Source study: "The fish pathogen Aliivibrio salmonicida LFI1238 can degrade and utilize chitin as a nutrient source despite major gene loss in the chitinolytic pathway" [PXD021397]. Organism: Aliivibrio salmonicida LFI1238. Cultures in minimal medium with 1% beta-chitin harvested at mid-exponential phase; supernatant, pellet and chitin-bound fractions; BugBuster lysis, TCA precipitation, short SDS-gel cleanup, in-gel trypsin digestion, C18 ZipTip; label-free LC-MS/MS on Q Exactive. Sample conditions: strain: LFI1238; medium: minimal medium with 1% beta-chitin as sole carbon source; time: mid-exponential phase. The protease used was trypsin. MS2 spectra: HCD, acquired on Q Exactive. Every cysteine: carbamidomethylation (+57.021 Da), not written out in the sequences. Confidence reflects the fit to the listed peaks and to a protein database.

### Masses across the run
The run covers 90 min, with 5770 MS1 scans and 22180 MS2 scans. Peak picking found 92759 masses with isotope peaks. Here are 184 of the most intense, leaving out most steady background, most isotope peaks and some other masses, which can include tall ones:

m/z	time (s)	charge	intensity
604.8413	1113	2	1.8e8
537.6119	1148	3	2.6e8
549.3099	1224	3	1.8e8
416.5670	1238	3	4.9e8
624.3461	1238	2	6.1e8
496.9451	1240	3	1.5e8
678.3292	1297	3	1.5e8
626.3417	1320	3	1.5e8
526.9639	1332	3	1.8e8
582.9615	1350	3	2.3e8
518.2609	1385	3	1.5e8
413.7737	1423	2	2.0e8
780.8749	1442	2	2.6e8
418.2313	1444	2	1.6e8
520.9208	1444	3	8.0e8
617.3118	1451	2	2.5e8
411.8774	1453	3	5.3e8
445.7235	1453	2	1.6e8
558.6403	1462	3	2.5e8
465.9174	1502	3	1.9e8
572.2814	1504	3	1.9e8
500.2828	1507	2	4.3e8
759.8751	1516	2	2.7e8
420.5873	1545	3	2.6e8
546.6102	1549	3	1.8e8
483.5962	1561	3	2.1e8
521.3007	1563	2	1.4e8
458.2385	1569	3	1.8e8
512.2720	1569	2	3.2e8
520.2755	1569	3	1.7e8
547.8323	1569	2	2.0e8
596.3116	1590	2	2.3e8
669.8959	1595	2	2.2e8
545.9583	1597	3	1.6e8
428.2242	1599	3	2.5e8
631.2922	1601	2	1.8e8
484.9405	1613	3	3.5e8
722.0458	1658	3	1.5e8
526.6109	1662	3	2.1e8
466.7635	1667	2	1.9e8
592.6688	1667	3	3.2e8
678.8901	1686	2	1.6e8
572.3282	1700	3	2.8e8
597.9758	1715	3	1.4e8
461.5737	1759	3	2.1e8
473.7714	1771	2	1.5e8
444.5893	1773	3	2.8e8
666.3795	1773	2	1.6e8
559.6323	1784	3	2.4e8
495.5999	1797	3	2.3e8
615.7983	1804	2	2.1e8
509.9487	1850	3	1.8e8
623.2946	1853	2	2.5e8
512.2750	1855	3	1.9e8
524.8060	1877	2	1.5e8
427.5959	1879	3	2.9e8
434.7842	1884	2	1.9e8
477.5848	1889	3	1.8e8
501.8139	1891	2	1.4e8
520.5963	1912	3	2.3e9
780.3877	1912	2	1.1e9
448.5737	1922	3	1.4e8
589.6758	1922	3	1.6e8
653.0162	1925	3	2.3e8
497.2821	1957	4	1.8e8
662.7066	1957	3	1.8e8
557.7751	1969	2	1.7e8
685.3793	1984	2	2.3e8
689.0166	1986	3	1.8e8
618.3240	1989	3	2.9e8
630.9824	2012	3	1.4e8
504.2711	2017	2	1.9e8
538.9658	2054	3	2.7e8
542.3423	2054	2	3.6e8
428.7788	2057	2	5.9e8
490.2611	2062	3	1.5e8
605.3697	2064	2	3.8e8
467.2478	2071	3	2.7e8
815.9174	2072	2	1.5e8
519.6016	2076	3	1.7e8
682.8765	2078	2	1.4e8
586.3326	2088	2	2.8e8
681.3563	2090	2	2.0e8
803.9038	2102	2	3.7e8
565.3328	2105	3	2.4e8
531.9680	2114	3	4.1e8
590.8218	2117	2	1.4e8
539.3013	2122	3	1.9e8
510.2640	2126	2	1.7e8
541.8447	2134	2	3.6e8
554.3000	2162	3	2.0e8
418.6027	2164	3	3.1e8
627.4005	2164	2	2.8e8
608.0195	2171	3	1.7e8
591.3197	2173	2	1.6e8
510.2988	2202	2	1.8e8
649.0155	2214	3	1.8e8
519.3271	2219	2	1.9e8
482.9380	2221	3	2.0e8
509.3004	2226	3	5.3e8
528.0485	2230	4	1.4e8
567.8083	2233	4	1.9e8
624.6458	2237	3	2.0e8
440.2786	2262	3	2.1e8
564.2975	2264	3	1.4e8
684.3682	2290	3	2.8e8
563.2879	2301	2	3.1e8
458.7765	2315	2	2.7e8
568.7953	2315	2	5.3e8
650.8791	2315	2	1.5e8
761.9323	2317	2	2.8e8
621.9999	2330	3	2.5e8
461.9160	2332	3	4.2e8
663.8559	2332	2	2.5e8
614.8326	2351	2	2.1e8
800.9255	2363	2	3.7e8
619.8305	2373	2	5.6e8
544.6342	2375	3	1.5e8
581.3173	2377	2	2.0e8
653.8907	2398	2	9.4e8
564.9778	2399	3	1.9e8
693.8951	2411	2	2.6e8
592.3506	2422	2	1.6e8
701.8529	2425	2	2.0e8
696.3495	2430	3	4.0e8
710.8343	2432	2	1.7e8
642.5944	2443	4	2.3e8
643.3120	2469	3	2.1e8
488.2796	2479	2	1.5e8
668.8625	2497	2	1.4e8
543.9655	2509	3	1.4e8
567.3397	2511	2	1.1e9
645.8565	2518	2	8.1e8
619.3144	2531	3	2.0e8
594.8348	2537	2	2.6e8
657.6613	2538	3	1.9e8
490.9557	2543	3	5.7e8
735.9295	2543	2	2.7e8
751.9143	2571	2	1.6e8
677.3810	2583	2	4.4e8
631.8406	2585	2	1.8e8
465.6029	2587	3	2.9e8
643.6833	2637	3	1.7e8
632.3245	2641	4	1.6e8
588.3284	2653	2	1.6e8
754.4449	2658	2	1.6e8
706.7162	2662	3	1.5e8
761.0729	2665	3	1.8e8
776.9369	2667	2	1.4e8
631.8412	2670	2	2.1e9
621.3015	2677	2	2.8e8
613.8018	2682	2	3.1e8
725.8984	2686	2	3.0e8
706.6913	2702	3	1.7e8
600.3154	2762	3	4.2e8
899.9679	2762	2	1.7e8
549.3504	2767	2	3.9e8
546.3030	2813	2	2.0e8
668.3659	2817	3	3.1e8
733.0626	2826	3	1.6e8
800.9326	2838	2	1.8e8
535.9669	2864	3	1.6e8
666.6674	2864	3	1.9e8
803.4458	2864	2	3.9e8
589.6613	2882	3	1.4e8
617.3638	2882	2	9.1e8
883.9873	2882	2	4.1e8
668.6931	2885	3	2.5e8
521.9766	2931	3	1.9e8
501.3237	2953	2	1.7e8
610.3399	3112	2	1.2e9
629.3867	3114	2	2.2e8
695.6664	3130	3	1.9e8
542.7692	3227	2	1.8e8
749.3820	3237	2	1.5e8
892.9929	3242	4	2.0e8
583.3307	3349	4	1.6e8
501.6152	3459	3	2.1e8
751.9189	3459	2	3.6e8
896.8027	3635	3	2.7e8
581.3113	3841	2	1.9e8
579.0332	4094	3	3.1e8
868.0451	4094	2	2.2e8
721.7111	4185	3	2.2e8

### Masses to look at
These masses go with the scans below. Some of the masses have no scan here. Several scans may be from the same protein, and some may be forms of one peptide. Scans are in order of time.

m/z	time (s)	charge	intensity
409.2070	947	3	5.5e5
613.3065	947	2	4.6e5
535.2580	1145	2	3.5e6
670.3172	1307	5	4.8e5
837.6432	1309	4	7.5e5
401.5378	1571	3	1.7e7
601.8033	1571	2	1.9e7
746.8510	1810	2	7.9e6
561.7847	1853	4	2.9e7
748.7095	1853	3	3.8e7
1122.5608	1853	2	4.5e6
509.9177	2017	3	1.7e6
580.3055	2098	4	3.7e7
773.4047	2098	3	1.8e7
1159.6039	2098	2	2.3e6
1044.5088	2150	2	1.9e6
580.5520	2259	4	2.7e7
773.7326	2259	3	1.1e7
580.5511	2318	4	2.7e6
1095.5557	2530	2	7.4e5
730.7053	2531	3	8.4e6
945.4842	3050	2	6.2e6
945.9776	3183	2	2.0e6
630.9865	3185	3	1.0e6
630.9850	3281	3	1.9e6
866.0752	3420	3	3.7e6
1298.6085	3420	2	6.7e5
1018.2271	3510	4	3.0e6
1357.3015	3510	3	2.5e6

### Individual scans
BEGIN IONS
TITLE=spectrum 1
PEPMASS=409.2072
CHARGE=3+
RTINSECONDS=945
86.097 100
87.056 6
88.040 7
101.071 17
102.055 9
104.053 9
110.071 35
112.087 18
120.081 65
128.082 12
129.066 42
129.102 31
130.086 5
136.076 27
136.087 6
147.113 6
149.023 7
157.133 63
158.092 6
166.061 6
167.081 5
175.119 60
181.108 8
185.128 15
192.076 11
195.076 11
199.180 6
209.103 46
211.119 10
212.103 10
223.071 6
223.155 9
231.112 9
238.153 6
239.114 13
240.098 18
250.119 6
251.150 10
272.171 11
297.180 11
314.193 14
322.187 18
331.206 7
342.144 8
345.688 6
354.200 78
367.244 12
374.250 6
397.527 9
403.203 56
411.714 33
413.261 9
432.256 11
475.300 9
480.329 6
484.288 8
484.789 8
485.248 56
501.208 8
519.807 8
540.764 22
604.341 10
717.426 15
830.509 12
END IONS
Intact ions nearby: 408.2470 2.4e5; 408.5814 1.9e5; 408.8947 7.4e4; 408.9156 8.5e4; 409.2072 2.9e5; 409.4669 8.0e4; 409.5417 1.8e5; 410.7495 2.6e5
Candidate sequences:
1) QQFDNYVRR (secure)
Source protein: ADP-L-glycero-D-manno-heptose-6-epimerase (hldD, B6EPB6)
Fragment assignments: 87.056 imm. N; 88.040 imm. D; 101.071 a1; 112.087 imm. R-NH3; 120.081 imm. F; 136.076 imm. Y; 158.092 y1-NH3; 175.119 y1; 239.114 b2-H2O; 240.098 b2-NH3; 297.180 y4++; 314.193 y2-NH3; 345.688 y5-NH3++; 354.200 y5++; 403.203 precursor-H2O+++; 411.714 y6++; 413.261 y3-NH3; 485.248 y7++; 501.208 b4-H2O; 540.764 y8-NH3++

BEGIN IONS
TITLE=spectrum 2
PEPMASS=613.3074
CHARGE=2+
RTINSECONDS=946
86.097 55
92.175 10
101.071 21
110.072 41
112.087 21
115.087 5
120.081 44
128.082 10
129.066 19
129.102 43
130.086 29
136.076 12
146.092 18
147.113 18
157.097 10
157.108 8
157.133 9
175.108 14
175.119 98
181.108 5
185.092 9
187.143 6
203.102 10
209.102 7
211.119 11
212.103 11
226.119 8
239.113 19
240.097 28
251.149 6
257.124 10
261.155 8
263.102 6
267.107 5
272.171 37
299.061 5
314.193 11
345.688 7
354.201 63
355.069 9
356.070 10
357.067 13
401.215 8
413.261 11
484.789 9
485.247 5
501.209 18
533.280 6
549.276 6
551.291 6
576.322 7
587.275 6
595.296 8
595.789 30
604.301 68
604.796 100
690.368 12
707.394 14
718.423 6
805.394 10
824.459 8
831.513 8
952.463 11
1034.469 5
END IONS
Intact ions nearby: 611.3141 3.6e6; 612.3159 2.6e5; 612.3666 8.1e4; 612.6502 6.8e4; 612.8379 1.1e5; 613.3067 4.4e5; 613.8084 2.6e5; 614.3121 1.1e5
Same neutral mass as scan 1, in a different charge state and at about the same time. The peaks in common include that scan's y1, y5++ and y7++.
Candidate sequences:
1) QQFDNYVRR (secure)
Source protein: ADP-L-glycero-D-manno-heptose-6-epimerase (hldD, B6EPB6)
Fragment assignments: 101.071 a1; 112.087 imm. R-NH3; 120.081 imm. F; 136.076 imm. Y; 157.108 y1-H2O; 175.119 y1; 239.113 b2-H2O; 240.097 b2-NH3; 257.124 b2; 263.102 int(FD); 314.193 y2-NH3; 345.688 y5-NH3++; 354.201 y5++; 413.261 y3-NH3; 485.247 y7++; 501.209 b4-H2O; 533.280 int(NYVR); 549.276 y8++; 576.322 y4-NH3; 604.301 precursor-H2O++; 604.796 precursor-NH3++; 690.368 y5-NH3; 707.394 y5; 805.394 y6-NH3; 952.463 y7-NH3; 1034.469 b8-NH3

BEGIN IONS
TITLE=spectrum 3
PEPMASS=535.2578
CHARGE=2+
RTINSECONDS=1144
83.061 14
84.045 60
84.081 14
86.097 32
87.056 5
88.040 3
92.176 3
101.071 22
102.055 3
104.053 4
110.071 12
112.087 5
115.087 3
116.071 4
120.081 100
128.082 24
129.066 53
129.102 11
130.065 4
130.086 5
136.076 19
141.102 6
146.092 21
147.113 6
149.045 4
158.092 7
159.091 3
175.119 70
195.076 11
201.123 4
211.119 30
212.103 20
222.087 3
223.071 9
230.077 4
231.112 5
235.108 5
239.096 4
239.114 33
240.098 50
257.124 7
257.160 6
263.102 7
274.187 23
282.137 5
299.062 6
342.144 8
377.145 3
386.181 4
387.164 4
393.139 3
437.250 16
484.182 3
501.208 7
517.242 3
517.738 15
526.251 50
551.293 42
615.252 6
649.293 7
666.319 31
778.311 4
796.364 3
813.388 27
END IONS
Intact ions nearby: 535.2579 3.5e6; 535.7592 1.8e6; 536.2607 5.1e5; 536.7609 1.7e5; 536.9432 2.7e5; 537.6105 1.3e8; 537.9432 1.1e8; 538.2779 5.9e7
Against scan 2, the neutral mass is about 156.10 Da lighter. The peaks in common include that scan's b2 and y1. Moved by the same mass: scan 2's y5 to 551.293 (y4 here).
Candidate sequences:
1) QQFDNYVR (secure)
Source protein: ADP-L-glycero-D-manno-heptose-6-epimerase (hldD, B6EPB6)
Fragment assignments: 84.045 imm. Q-NH3; 87.056 imm. N; 88.040 imm. D; 101.071 a1; 112.087 imm. R-NH3; 120.081 imm. F; 136.076 imm. Y; 158.092 y1-NH3; 175.119 y1; 230.077 int(DN); 235.108 int(FD-CO); 239.114 b2-H2O; 240.098 b2-NH3; 257.124 b2; 257.160 y2-NH3; 263.102 int(FD); 274.187 y2; 377.145 int(FDN); 386.181 b3-H2O; 387.164 b3-NH3; 393.139 int(DNY); 437.250 y3; 501.208 b4-H2O; 526.251 precursor-H2O++; 551.293 y4; 615.252 b5-H2O; 649.293 y5-NH3; 666.319 y5; 778.311 b6-H2O; 796.364 y6-NH3; 813.388 y6

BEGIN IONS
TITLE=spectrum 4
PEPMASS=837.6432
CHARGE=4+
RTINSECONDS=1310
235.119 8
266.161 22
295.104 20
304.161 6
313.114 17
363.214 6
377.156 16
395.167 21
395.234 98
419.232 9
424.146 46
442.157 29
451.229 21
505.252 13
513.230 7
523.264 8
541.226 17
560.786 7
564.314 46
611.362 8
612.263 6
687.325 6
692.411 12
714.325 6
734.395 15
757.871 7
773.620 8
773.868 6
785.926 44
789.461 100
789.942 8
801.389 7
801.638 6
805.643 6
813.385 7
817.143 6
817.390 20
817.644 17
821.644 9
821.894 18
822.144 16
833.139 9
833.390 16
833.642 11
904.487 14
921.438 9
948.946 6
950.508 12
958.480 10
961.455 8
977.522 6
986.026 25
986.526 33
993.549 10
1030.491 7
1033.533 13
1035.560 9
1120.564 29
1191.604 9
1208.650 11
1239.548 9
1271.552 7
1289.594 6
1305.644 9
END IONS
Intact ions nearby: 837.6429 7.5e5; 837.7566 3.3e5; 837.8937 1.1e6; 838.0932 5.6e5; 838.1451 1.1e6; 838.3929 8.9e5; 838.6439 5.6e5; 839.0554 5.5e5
Candidate sequences:
1) EQHKGSM(+15.99)ASVAFHLNNQM(+15.99)NASEDPKLFER (secure)
Source protein: ADP-L-glycero-D-manno-heptose-6-epimerase (hldD, B6EPB6)
Fragment assignments: 266.161 int(HK); 304.161 y2; 377.156 b3-H2O; 395.167 b3; 395.234 y6++; 451.229 y3; 505.252 b4-H2O; 523.264 b4; 560.786 y9++; 564.314 y4; 692.411 y5; 789.461 y6; 821.644 precursor-CH4SO++++; 821.894 precursor-CH4SO++++ 13C; 822.144 precursor-CH4SO++++ 13C2; 833.139 precursor-H2O++++; 833.390 precursor-NH3++++; 833.642 precursor-NH3++++ 13C; 904.487 y7; 961.455 y16++; 1033.533 y8; 1120.564 y9; 1191.604 y10; 1289.594 b12; 1305.644 y11

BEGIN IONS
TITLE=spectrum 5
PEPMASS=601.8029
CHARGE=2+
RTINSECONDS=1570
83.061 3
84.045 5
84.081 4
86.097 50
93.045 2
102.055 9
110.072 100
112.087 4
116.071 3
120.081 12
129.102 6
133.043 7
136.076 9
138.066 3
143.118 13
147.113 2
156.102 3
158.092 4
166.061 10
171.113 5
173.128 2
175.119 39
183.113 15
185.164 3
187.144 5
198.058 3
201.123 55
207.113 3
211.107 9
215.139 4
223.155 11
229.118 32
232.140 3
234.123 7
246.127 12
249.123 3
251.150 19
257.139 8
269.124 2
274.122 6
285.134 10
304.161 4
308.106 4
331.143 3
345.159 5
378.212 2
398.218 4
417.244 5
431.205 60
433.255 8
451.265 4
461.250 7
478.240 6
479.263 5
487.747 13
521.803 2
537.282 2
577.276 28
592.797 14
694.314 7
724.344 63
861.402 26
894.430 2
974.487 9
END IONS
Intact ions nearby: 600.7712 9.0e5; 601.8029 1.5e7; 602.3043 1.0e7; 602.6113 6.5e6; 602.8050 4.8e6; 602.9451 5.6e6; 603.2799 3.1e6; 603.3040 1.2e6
Candidate sequences:
1) EVLHFCIER (secure)
Source protein: ADP-L-glycero-D-manno-heptose-6-epimerase (hldD, B6EPB6)
Fragment assignments: 84.045 imm. E-H2O; 86.097 imm. L/I; 102.055 a1; 110.072 imm. H; 112.087 imm. R-NH3; 120.081 imm. F; 133.043 imm. C(cam); 158.092 y1-NH3; 175.119 y1; 201.123 a2; 211.107 b2-H2O; 223.155 int(LH-CO); 229.118 b2; 246.127 int(CI-CO); 251.150 int(LH); 257.139 int(HF-CO); 274.122 int(CI); 285.134 int(HF); 304.161 y2; 308.106 int(FC); 398.218 int(LHF); 417.244 y3; 431.205 y6++; 451.265 a4; 461.250 b4-H2O; 479.263 b4; 487.747 y7++; 537.282 y8++; 577.276 y4; 592.797 precursor-H2O++; 724.344 y5; 861.402 y6; 974.487 y7

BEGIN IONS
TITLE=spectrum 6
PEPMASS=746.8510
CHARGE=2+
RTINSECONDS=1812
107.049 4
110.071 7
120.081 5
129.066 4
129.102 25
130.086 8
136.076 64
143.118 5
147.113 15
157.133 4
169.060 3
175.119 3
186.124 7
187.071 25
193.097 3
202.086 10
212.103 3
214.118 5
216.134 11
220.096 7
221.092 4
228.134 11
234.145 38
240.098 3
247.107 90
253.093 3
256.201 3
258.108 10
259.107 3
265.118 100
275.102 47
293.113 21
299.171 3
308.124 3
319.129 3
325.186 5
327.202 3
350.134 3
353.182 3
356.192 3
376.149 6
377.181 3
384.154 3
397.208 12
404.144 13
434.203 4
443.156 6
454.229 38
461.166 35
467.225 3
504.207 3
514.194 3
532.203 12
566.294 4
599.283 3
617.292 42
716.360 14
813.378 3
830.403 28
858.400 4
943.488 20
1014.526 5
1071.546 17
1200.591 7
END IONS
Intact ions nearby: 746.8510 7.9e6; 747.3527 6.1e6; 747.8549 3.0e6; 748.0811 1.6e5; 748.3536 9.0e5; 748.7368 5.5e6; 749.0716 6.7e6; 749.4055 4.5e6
Candidate sequences:
1) EYEGALNVYGYSK (secure)
Source protein: ADP-L-glycero-D-manno-heptose-6-epimerase (hldD, B6EPB6)
Fragment assignments: 129.066 int(GA); 129.102 y1-H2O; 130.086 y1-NH3; 136.076 imm. Y; 147.113 y1; 169.060 int(EG-H2O); 186.124 int(NV-CO); 187.071 int(EG); 193.097 int(YG-CO); 214.118 int(NV); 216.134 y2-H2O; 221.092 int(YG); 228.134 int(LN); 234.145 y2; 240.098 int(EGA-H2O); 258.108 int(EGA); 265.118 a2; 275.102 b2-H2O; 293.113 b2; 299.171 int(ALN); 308.124 int(GYS); 327.202 int(LNV); 350.134 int(YEG); 356.192 int(GALN); 377.181 int(NVY); 384.154 int(YGY); 397.208 y3; 404.144 b3-H2O; 434.203 int(NVYG); 454.229 y4; 461.166 b4-H2O; 532.203 b5-H2O; 599.283 y5-H2O; 617.292 y5; 716.360 y6; 813.378 y7-NH3; 830.403 y7; 858.400 b8-H2O; 943.488 y8; 1014.526 y9; 1071.546 y10; 1200.591 y11

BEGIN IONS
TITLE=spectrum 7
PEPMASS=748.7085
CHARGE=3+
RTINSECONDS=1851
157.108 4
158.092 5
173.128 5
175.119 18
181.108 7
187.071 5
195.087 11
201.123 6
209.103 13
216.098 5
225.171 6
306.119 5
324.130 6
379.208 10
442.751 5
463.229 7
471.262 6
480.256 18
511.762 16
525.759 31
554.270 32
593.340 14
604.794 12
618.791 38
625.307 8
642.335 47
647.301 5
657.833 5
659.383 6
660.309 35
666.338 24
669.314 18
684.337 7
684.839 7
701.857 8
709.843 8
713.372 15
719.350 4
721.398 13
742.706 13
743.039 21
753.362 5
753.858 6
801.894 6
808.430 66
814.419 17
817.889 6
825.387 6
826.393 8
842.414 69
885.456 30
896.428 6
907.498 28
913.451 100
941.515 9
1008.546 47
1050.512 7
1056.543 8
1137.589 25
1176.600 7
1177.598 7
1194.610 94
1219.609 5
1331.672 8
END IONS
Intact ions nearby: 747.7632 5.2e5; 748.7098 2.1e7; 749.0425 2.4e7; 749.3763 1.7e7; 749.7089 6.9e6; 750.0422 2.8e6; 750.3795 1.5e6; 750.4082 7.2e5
Candidate sequences:
1) RLWADAEAHGETVSQITGFR (secure)
Source protein: ADP-L-glycero-D-manno-heptose-6-epimerase (hldD, B6EPB6)
Fragment assignments: 157.108 y1-H2O; 158.092 y1-NH3; 173.128 int(TV-CO); 175.119 y1; 181.108 int(AH-CO); 187.071 int(AD); 195.087 int(HG); 201.123 int(TV); 209.103 int(AH); 216.098 int(SQ); 306.119 int(HGE-H2O); 324.130 int(HGE); 379.208 y3; 463.229 y4-NH3; 480.256 y4; 525.759 b9++; 554.270 b10++; 593.340 y5; 618.791 b11++; 625.307 b5-NH3; 642.335 b5; 660.309 b12-H2O++; 666.338 y12++; 669.314 b12++; 701.857 y13++; 709.843 b13-H2O++; 713.372 b6; 721.398 y6; 742.706 precursor-H2O+++; 743.039 precursor-NH3+++; 753.362 b14-H2O++; 753.858 b14-NH3++; 801.894 y15++; 808.430 y7; 814.419 a7; 825.387 b7-NH3; 826.393 b15++; 842.414 b7; 885.456 a8; 896.428 b8-NH3; 907.498 y8; 913.451 b8; 1008.546 y9; 1050.512 b9; 1137.589 y10; 1176.600 y11-H2O; 1177.598 y11-H2O 13C; 1194.610 y11; 1331.672 y12

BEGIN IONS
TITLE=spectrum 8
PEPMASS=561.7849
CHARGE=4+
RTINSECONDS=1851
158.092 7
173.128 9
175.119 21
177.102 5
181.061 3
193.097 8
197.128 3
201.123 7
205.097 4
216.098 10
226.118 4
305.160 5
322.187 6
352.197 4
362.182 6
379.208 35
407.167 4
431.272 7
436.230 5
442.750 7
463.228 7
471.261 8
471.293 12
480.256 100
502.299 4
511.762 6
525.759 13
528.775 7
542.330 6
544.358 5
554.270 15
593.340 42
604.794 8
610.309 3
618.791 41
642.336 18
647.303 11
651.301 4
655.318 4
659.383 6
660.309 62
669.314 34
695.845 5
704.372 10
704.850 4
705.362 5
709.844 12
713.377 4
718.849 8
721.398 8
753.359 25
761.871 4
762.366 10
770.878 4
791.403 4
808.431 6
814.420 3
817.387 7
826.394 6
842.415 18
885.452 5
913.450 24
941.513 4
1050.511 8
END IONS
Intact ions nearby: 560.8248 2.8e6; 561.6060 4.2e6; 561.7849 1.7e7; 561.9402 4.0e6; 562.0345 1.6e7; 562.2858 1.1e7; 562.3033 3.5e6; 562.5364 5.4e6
The same neutral mass as scan 7, at another charge and at about the same time. The peaks in common include scan 7's b12++, b15++, y1, y3, y4, y5, y6 and y7.
Candidate sequences:
1) RLWADAEAHGETVSQITGFR (secure)
Source protein: ADP-L-glycero-D-manno-heptose-6-epimerase (hldD, B6EPB6)
Fragment assignments: 158.092 y1-NH3; 173.128 int(TV-CO); 175.119 y1; 177.102 int(GF-CO); 201.123 int(TV); 205.097 int(GF); 216.098 int(SQ); 305.160 y2-NH3; 322.187 y2; 352.197 y6-H2O++; 362.182 y3-NH3; 379.208 y3; 463.228 y4-NH3; 480.256 y4; 525.759 b9++; 554.270 b10++; 593.340 y5; 618.791 b11++; 642.336 b5; 660.309 b12-H2O++; 669.314 b12++; 704.372 y6-NH3; 709.844 b13-H2O++; 713.377 b6; 718.849 b13++; 721.398 y6; 753.359 b14-H2O++; 762.366 b14++; 791.403 y7-NH3; 808.431 y7; 814.420 a7; 817.387 b15-H2O++; 826.394 b15++; 842.415 b7; 885.452 a8; 913.450 b8; 1050.511 b9

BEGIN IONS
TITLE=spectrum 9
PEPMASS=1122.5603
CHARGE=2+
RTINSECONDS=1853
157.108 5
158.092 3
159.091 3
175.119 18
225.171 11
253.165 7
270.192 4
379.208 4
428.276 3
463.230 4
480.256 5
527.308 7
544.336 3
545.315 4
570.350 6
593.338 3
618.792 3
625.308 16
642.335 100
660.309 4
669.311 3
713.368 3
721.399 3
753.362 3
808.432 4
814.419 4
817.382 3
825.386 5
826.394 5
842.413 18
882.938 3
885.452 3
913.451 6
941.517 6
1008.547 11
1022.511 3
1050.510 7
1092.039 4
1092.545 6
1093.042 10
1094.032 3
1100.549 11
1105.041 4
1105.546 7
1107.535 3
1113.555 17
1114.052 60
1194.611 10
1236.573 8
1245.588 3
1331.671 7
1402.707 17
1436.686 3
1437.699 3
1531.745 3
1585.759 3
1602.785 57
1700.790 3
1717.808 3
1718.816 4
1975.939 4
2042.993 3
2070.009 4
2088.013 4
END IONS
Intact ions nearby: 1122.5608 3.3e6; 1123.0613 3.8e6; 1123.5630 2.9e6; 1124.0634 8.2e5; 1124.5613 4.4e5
Same neutral mass as scan 7, at another charge and at about the same time. The peaks in common include that scan's y3, y4, y5, y6, y7, y9, y11 and y12.
Candidate sequences:
1) RLWADAEAHGETVSQITGFR (secure)
Source protein: ADP-L-glycero-D-manno-heptose-6-epimerase (hldD, B6EPB6)
Fragment assignments: 157.108 y1-H2O; 158.092 y1-NH3; 159.091 imm. W; 175.119 y1; 253.165 b2-NH3; 270.192 b2; 379.208 y3; 428.276 a3; 463.230 y4-NH3; 480.256 y4; 527.308 b4; 593.338 y5; 618.792 b11++; 625.308 b5-NH3; 642.335 b5; 660.309 b12-H2O++; 669.311 b12++; 713.368 b6; 721.399 y6; 753.362 b14-H2O++; 808.432 y7; 814.419 a7; 817.382 b15-H2O++; 825.386 b7-NH3; 826.394 b15++; 842.413 b7; 882.938 b16++; 885.452 a8; 913.451 b8; 1008.547 y9; 1022.511 a9; 1050.510 b9; 1107.535 b10; 1113.555 precursor-H2O++; 1114.052 precursor-NH3++; 1194.611 y11; 1236.573 b11; 1331.671 y12; 1402.707 y13; 1436.686 b13; 1437.699 b13 13C; 1531.745 y14; 1585.759 y15-NH3; 1602.785 y15; 1700.790 y16-NH3; 1717.808 y16; 1718.816 y16 13C; 2070.009 b19; 2088.013 y19

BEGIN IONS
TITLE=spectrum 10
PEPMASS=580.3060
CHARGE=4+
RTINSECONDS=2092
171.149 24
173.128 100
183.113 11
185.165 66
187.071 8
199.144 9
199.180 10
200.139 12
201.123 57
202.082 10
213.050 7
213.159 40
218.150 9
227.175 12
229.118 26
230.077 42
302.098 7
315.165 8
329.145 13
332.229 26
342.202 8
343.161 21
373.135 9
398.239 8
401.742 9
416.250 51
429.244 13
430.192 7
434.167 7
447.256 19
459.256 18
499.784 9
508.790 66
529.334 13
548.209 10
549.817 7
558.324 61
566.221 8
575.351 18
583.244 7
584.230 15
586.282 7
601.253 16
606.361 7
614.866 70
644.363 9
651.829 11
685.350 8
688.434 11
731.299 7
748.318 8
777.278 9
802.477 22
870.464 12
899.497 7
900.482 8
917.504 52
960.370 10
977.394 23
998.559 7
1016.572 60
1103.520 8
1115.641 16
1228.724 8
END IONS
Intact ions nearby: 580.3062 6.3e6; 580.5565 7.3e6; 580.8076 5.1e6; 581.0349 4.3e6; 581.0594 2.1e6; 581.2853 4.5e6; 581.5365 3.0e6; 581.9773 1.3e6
Candidate sequences:
1) SLNDNGFNDILVVDNLKDGKK (secure)
Source protein: ADP-L-glycero-D-manno-heptose-6-epimerase (hldD, B6EPB6)
Fragment assignments: 171.149 int(VV-CO); 173.128 a2; 183.113 b2-H2O; 185.165 int(LV-CO); 199.144 int(VV); 199.180 int(IL-CO); 201.123 b2; 202.082 int(ND-CO); 213.159 int(LV); 227.175 int(IL); 230.077 int(ND); 315.165 b3; 329.145 int(VDN); 332.229 y3; 342.202 int(DIL); 343.161 int(LND); 401.742 y7++; 429.244 y4-H2O; 430.192 b4; 434.167 int(DNGF); 447.256 y4; 459.256 y8++; 499.784 y9-H2O++; 508.790 y9++; 558.324 y10++; 575.351 y5; 583.244 b6-H2O; 584.230 b6-NH3; 601.253 b6; 614.866 y11++; 688.434 y6; 731.299 b7-NH3; 748.318 b7; 802.477 y7; 899.497 y8-H2O; 900.482 y8-NH3; 917.504 y8; 960.370 b9-NH3; 977.394 b9; 998.559 y9-H2O; 1016.572 y9; 1115.641 y10; 1228.724 y11
Likely also present: LDAGEDFATVAKEDSQDIPTAK (4+), giving 218.150 y2; 229.118 b2; 416.250 y4; 529.334 y5; 644.363 y6; 1103.520 y10

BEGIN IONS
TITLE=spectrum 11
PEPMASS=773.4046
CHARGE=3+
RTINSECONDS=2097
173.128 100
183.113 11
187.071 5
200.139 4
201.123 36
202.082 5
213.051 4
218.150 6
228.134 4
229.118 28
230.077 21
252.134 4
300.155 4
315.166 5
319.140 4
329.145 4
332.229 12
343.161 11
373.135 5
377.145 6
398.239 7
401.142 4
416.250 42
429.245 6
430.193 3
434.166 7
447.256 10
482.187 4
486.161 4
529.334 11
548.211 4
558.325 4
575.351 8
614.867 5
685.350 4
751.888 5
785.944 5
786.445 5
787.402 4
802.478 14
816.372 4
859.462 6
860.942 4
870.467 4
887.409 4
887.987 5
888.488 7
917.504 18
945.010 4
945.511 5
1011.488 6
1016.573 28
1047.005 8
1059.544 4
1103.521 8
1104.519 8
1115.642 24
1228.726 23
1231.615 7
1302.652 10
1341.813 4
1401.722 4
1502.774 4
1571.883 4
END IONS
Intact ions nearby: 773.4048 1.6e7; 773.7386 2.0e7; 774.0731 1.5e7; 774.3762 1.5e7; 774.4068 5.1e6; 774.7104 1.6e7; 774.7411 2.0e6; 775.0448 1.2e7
The same neutral mass as scan 10, in a different charge state and at about the same time. Shared peaks include scan 10's y5, y7, y8, y9, y10, y10++, y11 and y11++.
Candidate sequences:
1) SLNDNGFNDILVVDNLKDGKK (secure)
Source protein: ADP-L-glycero-D-manno-heptose-6-epimerase (hldD, B6EPB6)
Fragment assignments: 173.128 a2; 183.113 b2-H2O; 200.139 int(LN-CO); 201.123 b2; 202.082 int(ND-CO); 228.134 int(LN); 230.077 int(ND); 315.166 b3; 319.140 int(NGF); 329.145 int(VDN); 332.229 y3; 343.161 int(LND); 377.145 int(FND); 401.142 int(NDNG); 429.245 y4-H2O; 430.193 b4; 434.166 int(DNGF); 447.256 y4; 558.325 y10++; 575.351 y5; 614.867 y11++; 785.944 y14++; 786.445 y14++ 13C; 802.478 y7; 887.987 y16++; 888.488 y16++ 13C; 917.504 y8; 945.010 y17++; 945.511 y17++ 13C; 1016.573 y9; 1059.544 y19++; 1115.642 y10; 1228.726 y11; 1341.813 y12
Likely also present: LDAGEDFATVAKEDSQDIPTAK (3+), giving 218.150 y2; 229.118 b2; 300.155 b3; 416.250 y4; 529.334 y5; 1103.521 y10; 1231.615 y11; 1302.652 y12; 1401.722 y13; 1502.774 y14

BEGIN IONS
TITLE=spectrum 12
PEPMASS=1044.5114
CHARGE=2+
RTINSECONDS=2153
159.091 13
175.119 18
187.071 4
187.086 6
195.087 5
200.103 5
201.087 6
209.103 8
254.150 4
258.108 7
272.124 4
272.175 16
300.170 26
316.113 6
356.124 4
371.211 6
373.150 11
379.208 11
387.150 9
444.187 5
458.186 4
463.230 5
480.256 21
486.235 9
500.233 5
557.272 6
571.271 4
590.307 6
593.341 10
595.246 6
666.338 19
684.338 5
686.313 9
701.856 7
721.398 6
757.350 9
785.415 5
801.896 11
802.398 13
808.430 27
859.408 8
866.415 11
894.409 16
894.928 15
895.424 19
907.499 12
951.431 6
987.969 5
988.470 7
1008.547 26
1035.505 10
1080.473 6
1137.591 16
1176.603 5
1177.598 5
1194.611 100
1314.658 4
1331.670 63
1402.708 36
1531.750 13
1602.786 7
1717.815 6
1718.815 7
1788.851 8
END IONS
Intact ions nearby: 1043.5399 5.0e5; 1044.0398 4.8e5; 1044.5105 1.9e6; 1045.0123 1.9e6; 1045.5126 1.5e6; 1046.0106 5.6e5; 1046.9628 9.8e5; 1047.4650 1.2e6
Against scan 7, the neutral mass is about 156.10 Da lighter. Shared peaks include scan 7's y8, y9, y10, y11, y12, y12++, y13++ and y15++. Moved by the same mass: that scan's b5 to 486.235 (b4 here), b6 to 557.272 (b5 here), b7 to 686.313 (b6 here), b8 to 757.350 (b7 here), b9 to 894.409 (b8 here).
Candidate sequences:
1) LWADAEAHGETVSQITGFR (secure)
Source protein: ADP-L-glycero-D-manno-heptose-6-epimerase (hldD, B6EPB6)
Fragment assignments: 159.091 imm. W; 175.119 y1; 187.071 int(AD); 195.087 int(HG); 201.087 int(AE); 209.103 int(AH); 258.108 int(ADA); 272.124 int(AEA); 272.175 a2; 300.170 b2; 316.113 int(DAE); 371.211 b3; 373.150 int(WAD); 379.208 y3; 387.150 int(ADAE); 444.187 int(WADA); 463.230 y4-NH3; 480.256 y4; 486.235 b4; 557.272 b5; 593.341 y5; 666.338 y12++; 686.313 b6; 701.856 y13++; 721.398 y6; 757.350 b7; 801.896 y15++; 802.398 y15++ 13C; 808.430 y7; 859.408 y16++; 866.415 a8; 894.409 b8; 894.928 y17++; 895.424 y17++ 13C; 907.499 y8; 951.431 b9; 987.969 y18++; 988.470 y18++ 13C; 1008.547 y9; 1035.505 precursor-H2O++; 1080.473 b10; 1137.591 y10; 1176.603 y11-H2O; 1177.598 y11-H2O 13C; 1194.611 y11; 1331.670 y12; 1402.708 y13; 1531.750 y14; 1602.786 y15; 1717.815 y16; 1718.815 y16 13C; 1788.851 y17

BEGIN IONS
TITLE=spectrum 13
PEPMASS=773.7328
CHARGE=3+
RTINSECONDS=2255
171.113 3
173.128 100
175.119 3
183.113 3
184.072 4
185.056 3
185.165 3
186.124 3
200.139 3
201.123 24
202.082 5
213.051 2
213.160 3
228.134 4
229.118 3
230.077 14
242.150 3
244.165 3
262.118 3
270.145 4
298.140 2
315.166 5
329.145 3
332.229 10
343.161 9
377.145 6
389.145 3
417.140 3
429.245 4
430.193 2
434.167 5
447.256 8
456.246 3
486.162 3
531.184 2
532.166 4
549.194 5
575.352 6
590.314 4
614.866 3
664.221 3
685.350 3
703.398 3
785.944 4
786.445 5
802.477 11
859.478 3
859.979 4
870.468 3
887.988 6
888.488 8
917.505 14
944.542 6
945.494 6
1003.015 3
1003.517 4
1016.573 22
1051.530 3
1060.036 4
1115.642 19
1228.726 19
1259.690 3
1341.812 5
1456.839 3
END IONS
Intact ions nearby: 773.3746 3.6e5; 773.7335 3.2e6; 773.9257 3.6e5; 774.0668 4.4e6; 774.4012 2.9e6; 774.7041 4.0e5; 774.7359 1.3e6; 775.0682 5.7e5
Relative to scan 10, the neutral mass is about 0.98 Da heavier. The peaks in common include scan 10's y4, y5, y7, y8, y9, y10, y11 and y11++.
Candidate sequences:
1) SLNDN(+0.98)GFNDILVVDNLKDGKK (secure)
Source protein: ADP-L-glycero-D-manno-heptose-6-epimerase (hldD, B6EPB6)
Fragment assignments: 173.128 a2; 183.113 b2-H2O; 185.165 int(LV-CO); 186.124 int(GK); 200.139 int(LN-CO); 201.123 b2; 202.082 int(ND-CO); 213.160 int(LV); 228.134 int(LN); 229.118 int(DI); 230.077 int(ND); 262.118 int(FN); 298.140 b3-NH3; 315.166 b3; 329.145 int(VDN); 332.229 y3; 343.161 int(LND); 377.145 int(FND); 429.245 y4-H2O; 430.193 b4; 434.167 int(N(+0.98)GFN); 447.256 y4; 456.246 int(NDIL); 575.352 y5; 614.866 y11++; 785.944 y14++; 786.445 y14++ 13C; 802.477 y7; 859.478 y15++; 859.979 y15++ 13C; 887.988 y16++; 888.488 y16++ 13C; 917.505 y8; 945.494 y17++; 1003.015 y18++; 1003.517 y18++ 13C; 1016.573 y9; 1051.530 y19-NH3++; 1060.036 y19++; 1115.642 y10; 1228.726 y11; 1341.812 y12; 1456.839 y13

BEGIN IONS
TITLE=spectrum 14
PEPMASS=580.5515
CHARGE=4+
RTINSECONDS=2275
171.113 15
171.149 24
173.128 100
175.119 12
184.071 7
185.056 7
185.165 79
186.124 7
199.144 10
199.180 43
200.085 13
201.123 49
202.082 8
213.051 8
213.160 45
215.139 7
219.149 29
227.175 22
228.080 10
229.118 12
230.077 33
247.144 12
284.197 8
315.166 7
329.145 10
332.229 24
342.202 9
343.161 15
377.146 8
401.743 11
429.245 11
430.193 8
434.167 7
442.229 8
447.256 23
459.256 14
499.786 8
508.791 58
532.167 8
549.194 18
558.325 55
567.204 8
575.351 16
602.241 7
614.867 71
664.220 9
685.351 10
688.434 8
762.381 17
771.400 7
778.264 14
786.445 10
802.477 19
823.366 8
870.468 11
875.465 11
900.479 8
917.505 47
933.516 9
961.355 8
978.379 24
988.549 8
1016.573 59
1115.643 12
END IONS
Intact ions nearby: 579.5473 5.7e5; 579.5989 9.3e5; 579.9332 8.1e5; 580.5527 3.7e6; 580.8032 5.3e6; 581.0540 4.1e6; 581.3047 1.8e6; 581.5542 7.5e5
The same neutral mass as scan 13, at another charge and at about the same time. The peaks in common include scan 13's y3, y4, y5, y7, y8, y9, y10 and y11++.
Candidate sequences:
1) SLNDN(+0.98)GFNDILVVDNLKDGKK (probable)
2) SLNDNGFN(+0.98)DILVVDNLKDGKK (outside chance)
Too few site-determining ions to place the modification firmly.
Source protein: ADP-L-glycero-D-manno-heptose-6-epimerase (hldD, B6EPB6)
Fragment assignments (top candidate): 171.149 int(VV-CO); 173.128 a2; 185.165 int(LV-CO); 186.124 int(GK); 199.144 int(VV); 199.180 int(IL-CO); 201.123 b2; 202.082 int(ND-CO); 213.160 int(LV); 227.175 int(IL); 229.118 int(DI); 230.077 int(ND); 315.166 b3; 329.145 int(VDN); 332.229 y3; 342.202 int(DIL); 343.161 int(LND); 377.146 int(FND); 401.743 y7++; 429.245 y4-H2O; 430.193 b4; 434.167 int(N(+0.98)GFN); 442.229 int(VDNL); 447.256 y4; 459.256 y8++; 499.786 y9-H2O++; 508.791 y9++; 558.325 y10++; 575.351 y5; 602.241 b6; 614.867 y11++; 688.434 y6; 802.477 y7; 900.479 y8-NH3; 917.505 y8; 961.355 b9-NH3; 978.379 b9; 1016.573 y9; 1115.643 y10

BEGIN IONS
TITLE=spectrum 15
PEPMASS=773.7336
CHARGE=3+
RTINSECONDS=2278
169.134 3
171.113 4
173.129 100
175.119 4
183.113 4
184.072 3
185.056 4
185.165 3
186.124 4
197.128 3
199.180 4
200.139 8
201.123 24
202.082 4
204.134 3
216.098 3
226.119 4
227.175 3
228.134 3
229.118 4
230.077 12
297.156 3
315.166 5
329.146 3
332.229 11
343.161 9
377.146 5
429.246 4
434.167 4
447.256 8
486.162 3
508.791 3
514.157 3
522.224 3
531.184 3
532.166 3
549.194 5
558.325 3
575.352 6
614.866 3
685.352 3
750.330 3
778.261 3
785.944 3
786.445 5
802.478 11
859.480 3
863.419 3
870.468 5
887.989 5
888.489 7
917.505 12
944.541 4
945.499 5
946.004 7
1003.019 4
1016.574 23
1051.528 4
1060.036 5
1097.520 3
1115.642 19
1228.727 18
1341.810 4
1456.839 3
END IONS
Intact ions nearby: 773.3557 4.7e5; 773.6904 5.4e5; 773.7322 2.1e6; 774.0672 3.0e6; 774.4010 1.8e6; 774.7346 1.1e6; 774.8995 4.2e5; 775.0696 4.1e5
Same neutral mass as scan 14, in a different charge state and at about the same time. The peaks in common include scan 14's y5, y7, y8, y9, y9++, y10, y10++ and y11++.
Candidate sequences:
1) SLNDN(+0.98)GFNDILVVDNLKDGKK (secure)
Source protein: ADP-L-glycero-D-manno-heptose-6-epimerase (hldD, B6EPB6)
Fragment assignments: 173.129 a2; 183.113 b2-H2O; 186.124 int(GK); 199.180 int(IL-CO); 200.139 int(LN-CO); 201.123 b2; 202.082 int(ND-CO); 227.175 int(IL); 228.134 int(LN); 229.118 int(DI); 230.077 int(ND); 297.156 b3-H2O; 315.166 b3; 329.146 int(VDN); 332.229 y3; 343.161 int(LND); 377.146 int(FND); 429.246 y4-H2O; 434.167 int(N(+0.98)GFN); 447.256 y4; 508.791 y9++; 558.325 y10++; 575.352 y5; 614.866 y11++; 785.944 y14++; 786.445 y14++ 13C; 802.478 y7; 859.480 y15++; 887.989 y16++; 888.489 y16++ 13C; 917.505 y8; 945.499 y17++; 946.004 y17++ 13C; 1003.019 y18++; 1016.574 y9; 1051.528 y19-NH3++; 1060.036 y19++; 1115.642 y10; 1228.727 y11; 1341.810 y12; 1456.839 y13

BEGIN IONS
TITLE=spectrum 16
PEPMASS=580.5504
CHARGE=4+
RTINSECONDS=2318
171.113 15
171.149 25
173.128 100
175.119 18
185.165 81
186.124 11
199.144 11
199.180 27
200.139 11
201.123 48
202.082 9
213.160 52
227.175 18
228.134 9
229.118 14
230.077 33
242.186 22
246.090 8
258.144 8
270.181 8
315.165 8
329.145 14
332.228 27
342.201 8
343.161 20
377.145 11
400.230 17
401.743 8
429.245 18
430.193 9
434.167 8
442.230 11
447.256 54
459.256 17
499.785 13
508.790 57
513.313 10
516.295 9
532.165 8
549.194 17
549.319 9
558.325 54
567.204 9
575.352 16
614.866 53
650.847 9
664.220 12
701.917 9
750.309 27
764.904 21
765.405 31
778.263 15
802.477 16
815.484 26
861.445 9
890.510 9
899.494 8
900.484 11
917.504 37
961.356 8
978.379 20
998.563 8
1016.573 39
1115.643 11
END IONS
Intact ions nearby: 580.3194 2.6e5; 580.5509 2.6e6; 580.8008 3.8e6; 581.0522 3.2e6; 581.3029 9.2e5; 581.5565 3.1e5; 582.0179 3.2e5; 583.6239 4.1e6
The same neutral mass as scan 13, at another charge. Recurring here: scan 13's y3, y4, y5, y7, y8, y9, y10 and y11++.
Candidate sequences:
1) SLNDN(+0.98)GFNDILVVDNLKDGKK (favoured)
2) SLNDNGFN(+0.98)DILVVDNLKDGKK (outside chance)
Too few site-determining ions to place the modification firmly.
Source protein: ADP-L-glycero-D-manno-heptose-6-epimerase (hldD, B6EPB6)
Fragment assignments (top candidate): 171.149 int(VV-CO); 173.128 a2; 185.165 int(LV-CO); 186.124 int(GK); 199.144 int(VV); 199.180 int(IL-CO); 200.139 int(LN-CO); 201.123 b2; 202.082 int(ND-CO); 213.160 int(LV); 227.175 int(IL); 228.134 int(LN); 229.118 int(DI); 230.077 int(ND); 242.186 int(LK); 315.165 b3; 329.145 int(VDN); 332.228 y3; 342.201 int(DIL); 343.161 int(LND); 377.145 int(FND); 401.743 y7++; 429.245 y4-H2O; 430.193 b4; 434.167 int(N(+0.98)GFN); 442.230 int(VDNL); 447.256 y4; 459.256 y8++; 499.785 y9-H2O++; 508.790 y9++; 549.319 y10-H2O++; 558.325 y10++; 575.352 y5; 614.866 y11++; 802.477 y7; 899.494 y8-H2O; 900.484 y8-NH3; 917.504 y8; 961.356 b9-NH3; 978.379 b9; 998.563 y9-H2O; 1016.573 y9; 1115.643 y10

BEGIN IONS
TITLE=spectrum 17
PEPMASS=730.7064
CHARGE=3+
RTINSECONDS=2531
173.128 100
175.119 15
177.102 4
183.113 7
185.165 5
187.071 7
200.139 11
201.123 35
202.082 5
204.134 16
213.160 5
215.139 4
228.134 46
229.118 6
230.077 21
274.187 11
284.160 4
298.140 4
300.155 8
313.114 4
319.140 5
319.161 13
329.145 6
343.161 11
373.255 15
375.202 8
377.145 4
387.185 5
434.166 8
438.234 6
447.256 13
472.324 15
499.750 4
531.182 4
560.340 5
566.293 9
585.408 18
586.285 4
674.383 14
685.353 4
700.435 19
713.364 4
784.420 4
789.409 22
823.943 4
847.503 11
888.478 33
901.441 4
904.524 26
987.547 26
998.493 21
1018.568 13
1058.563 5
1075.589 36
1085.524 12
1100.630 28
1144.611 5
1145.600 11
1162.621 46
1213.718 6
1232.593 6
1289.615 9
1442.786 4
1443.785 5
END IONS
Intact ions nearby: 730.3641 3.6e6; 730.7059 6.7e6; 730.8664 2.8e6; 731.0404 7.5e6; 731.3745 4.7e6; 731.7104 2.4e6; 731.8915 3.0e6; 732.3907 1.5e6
Compared with scan 11, this peptide measures about 128.09 Da lighter. Shared peaks include scan 11's b2. Moved by the same mass: scan 11's y3 to 204.134 (y2 here), y4 to 319.161 (y3 here), y5 to 447.256 (y4 here), y7 to 674.383 (y6 here), y8 to 789.409 (y7 here).
Candidate sequences:
1) SLNDNGFNDILVVDNLKDGK (secure)
Source protein: ADP-L-glycero-D-manno-heptose-6-epimerase (hldD, B6EPB6)
Fragment assignments: 173.128 a2; 183.113 b2-H2O; 201.123 b2; 204.134 y2; 298.140 b3-NH3; 319.140 int(NGF); 319.161 y3; 329.145 int(VDN); 343.161 int(LND); 377.145 int(FND); 434.166 int(DNGF); 447.256 y4; 560.340 y5; 674.383 y6; 789.409 y7; 823.943 y15++; 888.478 y8; 987.547 y9; 1100.630 y10; 1213.718 y11; 1442.786 y13; 1443.785 y13 13C
Likely also present: ADISGNGFDIVVVR (2+), giving 175.119 y1; 187.071 b2; 274.187 y2; 300.155 b3; 373.255 y3; 387.185 b4; 472.324 y4; 585.408 y5; 700.435 y6; 847.503 y7; 904.524 y8; 1018.568 y9; 1075.589 y10; 1162.621 y11

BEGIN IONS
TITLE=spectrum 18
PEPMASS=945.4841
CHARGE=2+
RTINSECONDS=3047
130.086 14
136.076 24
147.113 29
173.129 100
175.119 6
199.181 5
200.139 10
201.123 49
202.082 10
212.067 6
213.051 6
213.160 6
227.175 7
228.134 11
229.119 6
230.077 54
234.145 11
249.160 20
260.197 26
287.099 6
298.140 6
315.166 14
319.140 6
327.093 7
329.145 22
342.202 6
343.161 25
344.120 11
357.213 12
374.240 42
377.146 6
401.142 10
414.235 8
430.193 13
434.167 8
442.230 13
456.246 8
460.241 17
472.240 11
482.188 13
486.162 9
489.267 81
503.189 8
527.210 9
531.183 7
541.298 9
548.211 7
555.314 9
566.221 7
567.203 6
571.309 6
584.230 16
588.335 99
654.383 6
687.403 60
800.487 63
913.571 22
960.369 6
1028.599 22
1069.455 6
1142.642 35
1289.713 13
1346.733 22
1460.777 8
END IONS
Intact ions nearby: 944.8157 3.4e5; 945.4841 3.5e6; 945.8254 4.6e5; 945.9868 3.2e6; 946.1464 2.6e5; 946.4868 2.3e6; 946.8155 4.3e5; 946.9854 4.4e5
Relative to scan 17, the neutral mass is about 300.14 Da lighter. The peaks in common include that scan's b2. Shifted by that mass: scan 17's y4 to 147.113 (y1 here), y5 to 260.197 (y2 here), y6 to 374.240 (y3 here), y7 to 489.267 (y4 here), y8 to 588.335 (y5 here).
Candidate sequences:
1) SLNDNGFNDILVVDNLK (secure)
Source protein: ADP-L-glycero-D-manno-heptose-6-epimerase (hldD, B6EPB6)
Fragment assignments: 130.086 y1-NH3; 147.113 y1; 173.129 a2; 199.181 int(IL-CO); 200.139 int(LN-CO); 201.123 b2; 202.082 int(ND-CO); 213.160 int(LV); 227.175 int(IL); 228.134 int(LN); 229.119 int(DI); 230.077 int(ND); 260.197 y2; 287.099 int(DNG); 298.140 b3-NH3; 315.166 b3; 319.140 int(NGF); 329.145 int(VDN); 342.202 int(DIL); 343.161 int(LND); 344.120 int(NDN); 357.213 y3-NH3; 374.240 y3; 377.146 int(FND); 401.142 int(NDNG); 430.193 b4; 434.167 int(DNGF); 442.230 int(VDNL); 456.246 int(NDIL); 472.240 y4-NH3; 489.267 y4; 527.210 b5-NH3; 571.309 y5-NH3; 584.230 b6-NH3; 588.335 y5; 687.403 y6; 800.487 y7; 913.571 y8; 960.369 b9-NH3; 1028.599 y9; 1142.642 y10; 1289.713 y11; 1346.733 y12; 1460.777 y13

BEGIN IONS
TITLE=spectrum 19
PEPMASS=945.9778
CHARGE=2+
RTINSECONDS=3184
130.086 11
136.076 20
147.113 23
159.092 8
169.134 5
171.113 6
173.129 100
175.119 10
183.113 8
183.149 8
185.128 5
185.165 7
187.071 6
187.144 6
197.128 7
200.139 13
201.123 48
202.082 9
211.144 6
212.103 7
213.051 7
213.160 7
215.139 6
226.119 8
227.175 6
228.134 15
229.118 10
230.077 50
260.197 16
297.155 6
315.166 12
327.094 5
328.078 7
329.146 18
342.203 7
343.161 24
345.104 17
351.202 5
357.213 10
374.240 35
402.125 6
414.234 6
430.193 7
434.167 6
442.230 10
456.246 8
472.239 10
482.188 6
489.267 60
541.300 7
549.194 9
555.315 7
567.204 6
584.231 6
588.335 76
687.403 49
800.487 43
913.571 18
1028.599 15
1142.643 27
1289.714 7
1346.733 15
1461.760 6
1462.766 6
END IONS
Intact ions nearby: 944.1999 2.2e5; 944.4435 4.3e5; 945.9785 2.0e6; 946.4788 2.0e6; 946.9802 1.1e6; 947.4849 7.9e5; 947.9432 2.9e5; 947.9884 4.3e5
Against scan 18, this peptide measures about 0.99 Da heavier. The peaks in common include that scan's y5, y6, y7, y8, y9, y10, y11 and y12. Moved by the same mass: that scan's y13 to 1461.760.
Candidate sequences:
1) SLNDN(+0.98)GFNDILVVDNLK (secure)
Source protein: ADP-L-glycero-D-manno-heptose-6-epimerase (hldD, B6EPB6)
Fragment assignments: 130.086 y1-NH3; 147.113 y1; 173.129 a2; 183.113 b2-H2O; 185.165 int(LV-CO); 200.139 int(LN-CO); 201.123 b2; 202.082 int(ND-CO); 213.160 int(LV); 227.175 int(IL); 228.134 int(LN); 229.118 int(DI); 230.077 int(ND); 260.197 y2; 297.155 b3-H2O; 315.166 b3; 329.146 int(VDN); 342.203 int(DIL); 343.161 int(LND); 345.104 int(NDN(+0.98)); 357.213 y3-NH3; 374.240 y3; 402.125 int(NDN(+0.98)G); 430.193 b4; 434.167 int(N(+0.98)GFN); 442.230 int(VDNL); 456.246 int(NDIL); 472.239 y4-NH3; 489.267 y4; 584.231 b6-H2O; 588.335 y5; 687.403 y6; 800.487 y7; 913.571 y8; 1028.599 y9; 1142.643 y10; 1289.714 y11; 1346.733 y12; 1461.760 y13; 1462.766 y13 13C

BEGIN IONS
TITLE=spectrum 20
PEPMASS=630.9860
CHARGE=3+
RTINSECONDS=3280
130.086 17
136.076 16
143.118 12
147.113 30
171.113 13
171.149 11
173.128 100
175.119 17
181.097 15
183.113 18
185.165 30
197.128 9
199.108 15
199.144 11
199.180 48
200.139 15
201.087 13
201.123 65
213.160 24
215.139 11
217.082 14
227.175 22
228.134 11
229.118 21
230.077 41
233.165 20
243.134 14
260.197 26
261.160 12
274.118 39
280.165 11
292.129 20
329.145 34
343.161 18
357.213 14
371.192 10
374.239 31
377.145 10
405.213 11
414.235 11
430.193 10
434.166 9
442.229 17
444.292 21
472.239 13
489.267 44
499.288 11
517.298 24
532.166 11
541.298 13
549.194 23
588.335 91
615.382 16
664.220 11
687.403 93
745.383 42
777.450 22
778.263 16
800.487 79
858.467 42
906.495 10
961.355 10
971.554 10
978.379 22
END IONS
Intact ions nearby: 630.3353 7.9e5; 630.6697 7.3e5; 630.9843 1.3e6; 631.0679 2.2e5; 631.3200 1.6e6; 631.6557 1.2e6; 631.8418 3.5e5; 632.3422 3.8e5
The same neutral mass as scan 19, in a different charge state, but 2 min later. Recurring here: that scan's b4, y1, y2, y3, y4, y5, y6 and y7.
Candidate sequences:
1) SLNDN(+0.98)GFNDILVVDNLK (favoured)
2) SLNDNGFN(+0.98)DILVVDNLK (outside chance)
Too few site-determining ions to place the modification firmly.
Source protein: ADP-L-glycero-D-manno-heptose-6-epimerase (hldD, B6EPB6)
Fragment assignments (top candidate): 130.086 y1-NH3; 147.113 y1; 171.149 int(VV-CO); 173.128 a2; 183.113 b2-H2O; 185.165 int(LV-CO); 199.144 int(VV); 199.180 int(IL-CO); 200.139 int(LN-CO); 201.123 b2; 213.160 int(LV); 227.175 int(IL); 228.134 int(LN); 229.118 int(DI); 230.077 int(ND); 260.197 y2; 329.145 int(VDN); 343.161 int(LND); 357.213 y3-NH3; 374.239 y3; 377.145 int(FND); 430.193 b4; 434.166 int(N(+0.98)GFN); 442.229 int(VDNL); 472.239 y4-NH3; 489.267 y4; 588.335 y5; 687.403 y6; 800.487 y7; 961.355 b9-NH3; 978.379 b9

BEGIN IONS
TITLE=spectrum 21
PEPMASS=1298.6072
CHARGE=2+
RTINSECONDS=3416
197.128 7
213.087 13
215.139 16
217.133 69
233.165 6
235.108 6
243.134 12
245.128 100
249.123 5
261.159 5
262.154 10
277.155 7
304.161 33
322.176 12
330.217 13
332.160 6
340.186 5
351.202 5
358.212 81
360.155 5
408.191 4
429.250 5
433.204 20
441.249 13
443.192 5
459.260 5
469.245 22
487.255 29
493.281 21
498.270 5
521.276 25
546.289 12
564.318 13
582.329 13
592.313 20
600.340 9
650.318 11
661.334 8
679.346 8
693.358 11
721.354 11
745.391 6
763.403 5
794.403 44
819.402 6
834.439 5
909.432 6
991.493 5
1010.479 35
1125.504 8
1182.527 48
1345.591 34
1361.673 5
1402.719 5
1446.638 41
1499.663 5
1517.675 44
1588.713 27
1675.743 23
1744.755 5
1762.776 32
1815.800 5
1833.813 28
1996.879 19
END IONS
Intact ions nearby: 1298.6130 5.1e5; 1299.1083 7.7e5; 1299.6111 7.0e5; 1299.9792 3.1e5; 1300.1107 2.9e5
Candidate sequences:
1) EIPFLYASSAATYGDTDTFIEER (secure)
Source protein: ADP-L-glycero-D-manno-heptose-6-epimerase (hldD, B6EPB6)
Fragment assignments: 215.139 a2; 217.133 int(PF-CO); 233.165 int(FL-CO); 235.108 int(YA); 243.134 b2; 245.128 int(PF); 249.123 int(TF); 261.159 int(FL); 277.155 int(LY); 304.161 y2; 322.176 b3-H2O; 340.186 b3; 358.212 int(IPF); 433.204 y3; 459.260 a4; 469.245 b4-H2O; 487.255 b4; 521.276 int(PFLY); 546.289 y4; 582.329 b5-H2O; 592.313 int(PFLYA); 600.340 b5; 679.346 int(PFLYAS); 693.358 y5; 745.391 b6-H2O; 763.403 b6; 794.403 y6; 834.439 b7; 909.432 y7; 1010.479 y8; 1125.504 y9; 1182.527 y10; 1345.591 y11; 1446.638 y12; 1499.663 y13-H2O; 1517.675 y13; 1588.713 y14; 1675.743 y15; 1744.755 y16-H2O; 1762.776 y16; 1815.800 y17-H2O; 1833.813 y17; 1996.879 y18

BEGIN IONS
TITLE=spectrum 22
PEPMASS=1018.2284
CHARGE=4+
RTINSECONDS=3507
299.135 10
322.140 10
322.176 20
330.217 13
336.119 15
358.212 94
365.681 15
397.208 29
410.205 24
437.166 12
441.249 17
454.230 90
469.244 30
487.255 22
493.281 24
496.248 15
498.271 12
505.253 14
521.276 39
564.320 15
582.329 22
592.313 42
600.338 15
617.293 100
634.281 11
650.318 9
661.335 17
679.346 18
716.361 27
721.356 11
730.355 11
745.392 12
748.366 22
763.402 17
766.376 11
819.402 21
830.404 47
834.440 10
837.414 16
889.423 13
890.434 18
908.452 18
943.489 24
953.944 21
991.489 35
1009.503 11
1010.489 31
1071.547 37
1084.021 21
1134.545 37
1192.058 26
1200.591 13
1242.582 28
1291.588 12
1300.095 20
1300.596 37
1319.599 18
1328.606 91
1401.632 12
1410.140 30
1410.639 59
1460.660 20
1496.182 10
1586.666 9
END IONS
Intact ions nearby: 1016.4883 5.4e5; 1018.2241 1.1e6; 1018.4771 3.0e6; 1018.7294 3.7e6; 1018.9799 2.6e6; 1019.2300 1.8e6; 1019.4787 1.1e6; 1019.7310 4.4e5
Compared with scan 21, the neutral mass is about 1473.68 Da heavier. Recurring here: scan 21's b4, b5, b6 and b7.
Candidate sequences:
1) EIPFLYASSAATYGDTDTFIEEREYEGALNVYGYSK (secure)
Source protein: ADP-L-glycero-D-manno-heptose-6-epimerase (hldD, B6EPB6)
Fragment assignments: 322.140 int(YAS); 322.176 b3-H2O; 336.119 int(YGD); 358.212 int(IPF); 397.208 y3; 437.166 int(TYGD); 454.230 y4; 469.244 b4-H2O; 487.255 b4; 521.276 int(PFLY); 582.329 b5-H2O; 592.313 int(PFLYA); 600.338 b5; 617.293 y5; 679.346 int(PFLYAS); 716.361 y6; 745.392 b6-H2O; 763.402 b6; 830.404 y7; 834.440 b7; 889.423 y15++; 943.489 y8; 953.944 y16++; 1010.489 y17++; 1071.547 y10; 1084.021 y18++; 1134.545 y19++; 1192.058 y20++; 1200.591 y11; 1242.582 y21++; 1291.588 y22-NH3++; 1300.095 y22++; 1300.596 y22++ 13C; 1319.599 y23-H2O++; 1328.606 y23++; 1401.632 y24-NH3++; 1410.140 y24++; 1410.639 y24++ 13C; 1460.660 y25++; 1496.182 y26++

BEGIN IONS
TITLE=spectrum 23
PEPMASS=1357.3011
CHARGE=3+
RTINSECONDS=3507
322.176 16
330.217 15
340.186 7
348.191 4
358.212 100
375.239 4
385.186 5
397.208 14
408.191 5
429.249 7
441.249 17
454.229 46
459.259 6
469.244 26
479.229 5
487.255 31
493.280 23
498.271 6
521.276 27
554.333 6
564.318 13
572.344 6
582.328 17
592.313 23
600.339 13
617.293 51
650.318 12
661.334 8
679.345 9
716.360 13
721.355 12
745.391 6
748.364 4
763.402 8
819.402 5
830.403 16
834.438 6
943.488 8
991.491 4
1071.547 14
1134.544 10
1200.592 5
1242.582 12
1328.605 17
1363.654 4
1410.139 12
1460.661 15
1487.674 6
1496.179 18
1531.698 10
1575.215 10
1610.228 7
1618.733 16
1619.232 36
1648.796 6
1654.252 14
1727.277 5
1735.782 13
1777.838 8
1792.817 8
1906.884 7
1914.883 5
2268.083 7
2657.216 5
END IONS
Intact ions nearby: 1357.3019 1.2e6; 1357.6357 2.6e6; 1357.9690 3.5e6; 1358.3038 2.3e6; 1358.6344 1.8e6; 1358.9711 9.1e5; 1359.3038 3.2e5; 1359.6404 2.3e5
Same neutral mass as scan 22, at another charge and at about the same time. The peaks in common include that scan's y10, y11, y19++, y21++, y23++, y24++, y25++ and y26++.
Candidate sequences:
1) EIPFLYASSAATYGDTDTFIEEREYEGALNVYGYSK (secure)
Source protein: ADP-L-glycero-D-manno-heptose-6-epimerase (hldD, B6EPB6)
Fragment assignments: 322.176 b3-H2O; 340.186 b3; 348.191 int(LYA); 358.212 int(IPF); 397.208 y3; 454.229 y4; 459.259 a4; 469.244 b4-H2O; 487.255 b4; 521.276 int(PFLY); 572.344 a5; 582.328 b5-H2O; 592.313 int(PFLYA); 600.339 b5; 617.293 y5; 679.345 int(PFLYAS); 716.360 y6; 745.391 b6-H2O; 763.402 b6; 830.403 y7; 834.438 b7; 943.488 y8; 1071.547 y10; 1134.544 y19++; 1200.592 y11; 1242.582 y21++; 1328.605 y23++; 1363.654 y12; 1410.139 y24++; 1460.661 y25++; 1487.674 y26-NH3++; 1496.179 y26++; 1531.698 y27++; 1575.215 y28++; 1610.228 y29-NH3++; 1618.733 y29++; 1619.232 y29++ 13C; 1648.796 y14; 1654.252 y30++; 1735.782 y31++; 1777.838 y15; 1906.884 y16; 2268.083 y19

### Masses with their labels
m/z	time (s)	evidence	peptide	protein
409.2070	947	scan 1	QQFDNYVRR	hldD
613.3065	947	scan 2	QQFDNYVRR	hldD
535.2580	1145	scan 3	QQFDNYVR	hldD
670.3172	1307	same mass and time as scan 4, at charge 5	EQHKGSM(+15.99)ASVAFHLNNQM(+15.99)NASEDPKLFER	hldD
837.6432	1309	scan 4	EQHKGSM(+15.99)ASVAFHLNNQM(+15.99)NASEDPKLFER	hldD
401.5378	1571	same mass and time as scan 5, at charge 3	EVLHFCIER	hldD
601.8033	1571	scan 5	EVLHFCIER	hldD
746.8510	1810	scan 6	EYEGALNVYGYSK	hldD
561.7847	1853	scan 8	RLWADAEAHGETVSQITGFR	hldD
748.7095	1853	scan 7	RLWADAEAHGETVSQITGFR	hldD
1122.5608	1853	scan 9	RLWADAEAHGETVSQITGFR	hldD
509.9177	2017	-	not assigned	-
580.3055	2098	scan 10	SLNDNGFNDILVVDNLKDGKK	hldD
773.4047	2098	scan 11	SLNDNGFNDILVVDNLKDGKK	hldD
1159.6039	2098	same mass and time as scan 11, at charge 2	SLNDNGFNDILVVDNLKDGKK	hldD
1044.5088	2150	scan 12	LWADAEAHGETVSQITGFR	hldD
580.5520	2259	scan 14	SLNDN(+0.98)GFNDILVVDNLKDGKK (site uncertain)	hldD
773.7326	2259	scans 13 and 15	SLNDN(+0.98)GFNDILVVDNLKDGKK	hldD
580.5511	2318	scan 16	SLNDN(+0.98)GFNDILVVDNLKDGKK (site uncertain)	hldD
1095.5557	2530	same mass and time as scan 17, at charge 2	SLNDNGFNDILVVDNLKDGK	hldD
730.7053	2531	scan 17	SLNDNGFNDILVVDNLKDGK	hldD
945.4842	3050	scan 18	SLNDNGFNDILVVDNLK	hldD
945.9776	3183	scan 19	SLNDN(+0.98)GFNDILVVDNLK	hldD
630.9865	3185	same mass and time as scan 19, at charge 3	SLNDN(+0.98)GFNDILVVDNLK	hldD
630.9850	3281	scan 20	SLNDN(+0.98)GFNDILVVDNLK (site uncertain)	hldD
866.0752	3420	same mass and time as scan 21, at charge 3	EIPFLYASSAATYGDTDTFIEER	hldD
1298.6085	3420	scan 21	EIPFLYASSAATYGDTDTFIEER	hldD
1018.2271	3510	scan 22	EIPFLYASSAATYGDTDTFIEEREYEGALNVYGYSK	hldD
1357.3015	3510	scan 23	EIPFLYASSAATYGDTDTFIEEREYEGALNVYGYSK	hldD

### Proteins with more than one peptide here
- Scans 1, 2, 3, 4, 5, 6, 7, 8, 9, 10, 11, 12, 13, 14, 15, 16, 17, 18, 19, 20, 21, 22 and 23: 12 peptides of ADP-L-glycero-D-manno-heptose-6-epimerase (hldD, B6EPB6). These scans cover residues 18-38, 99-171 and 180-208 of its 313 residues.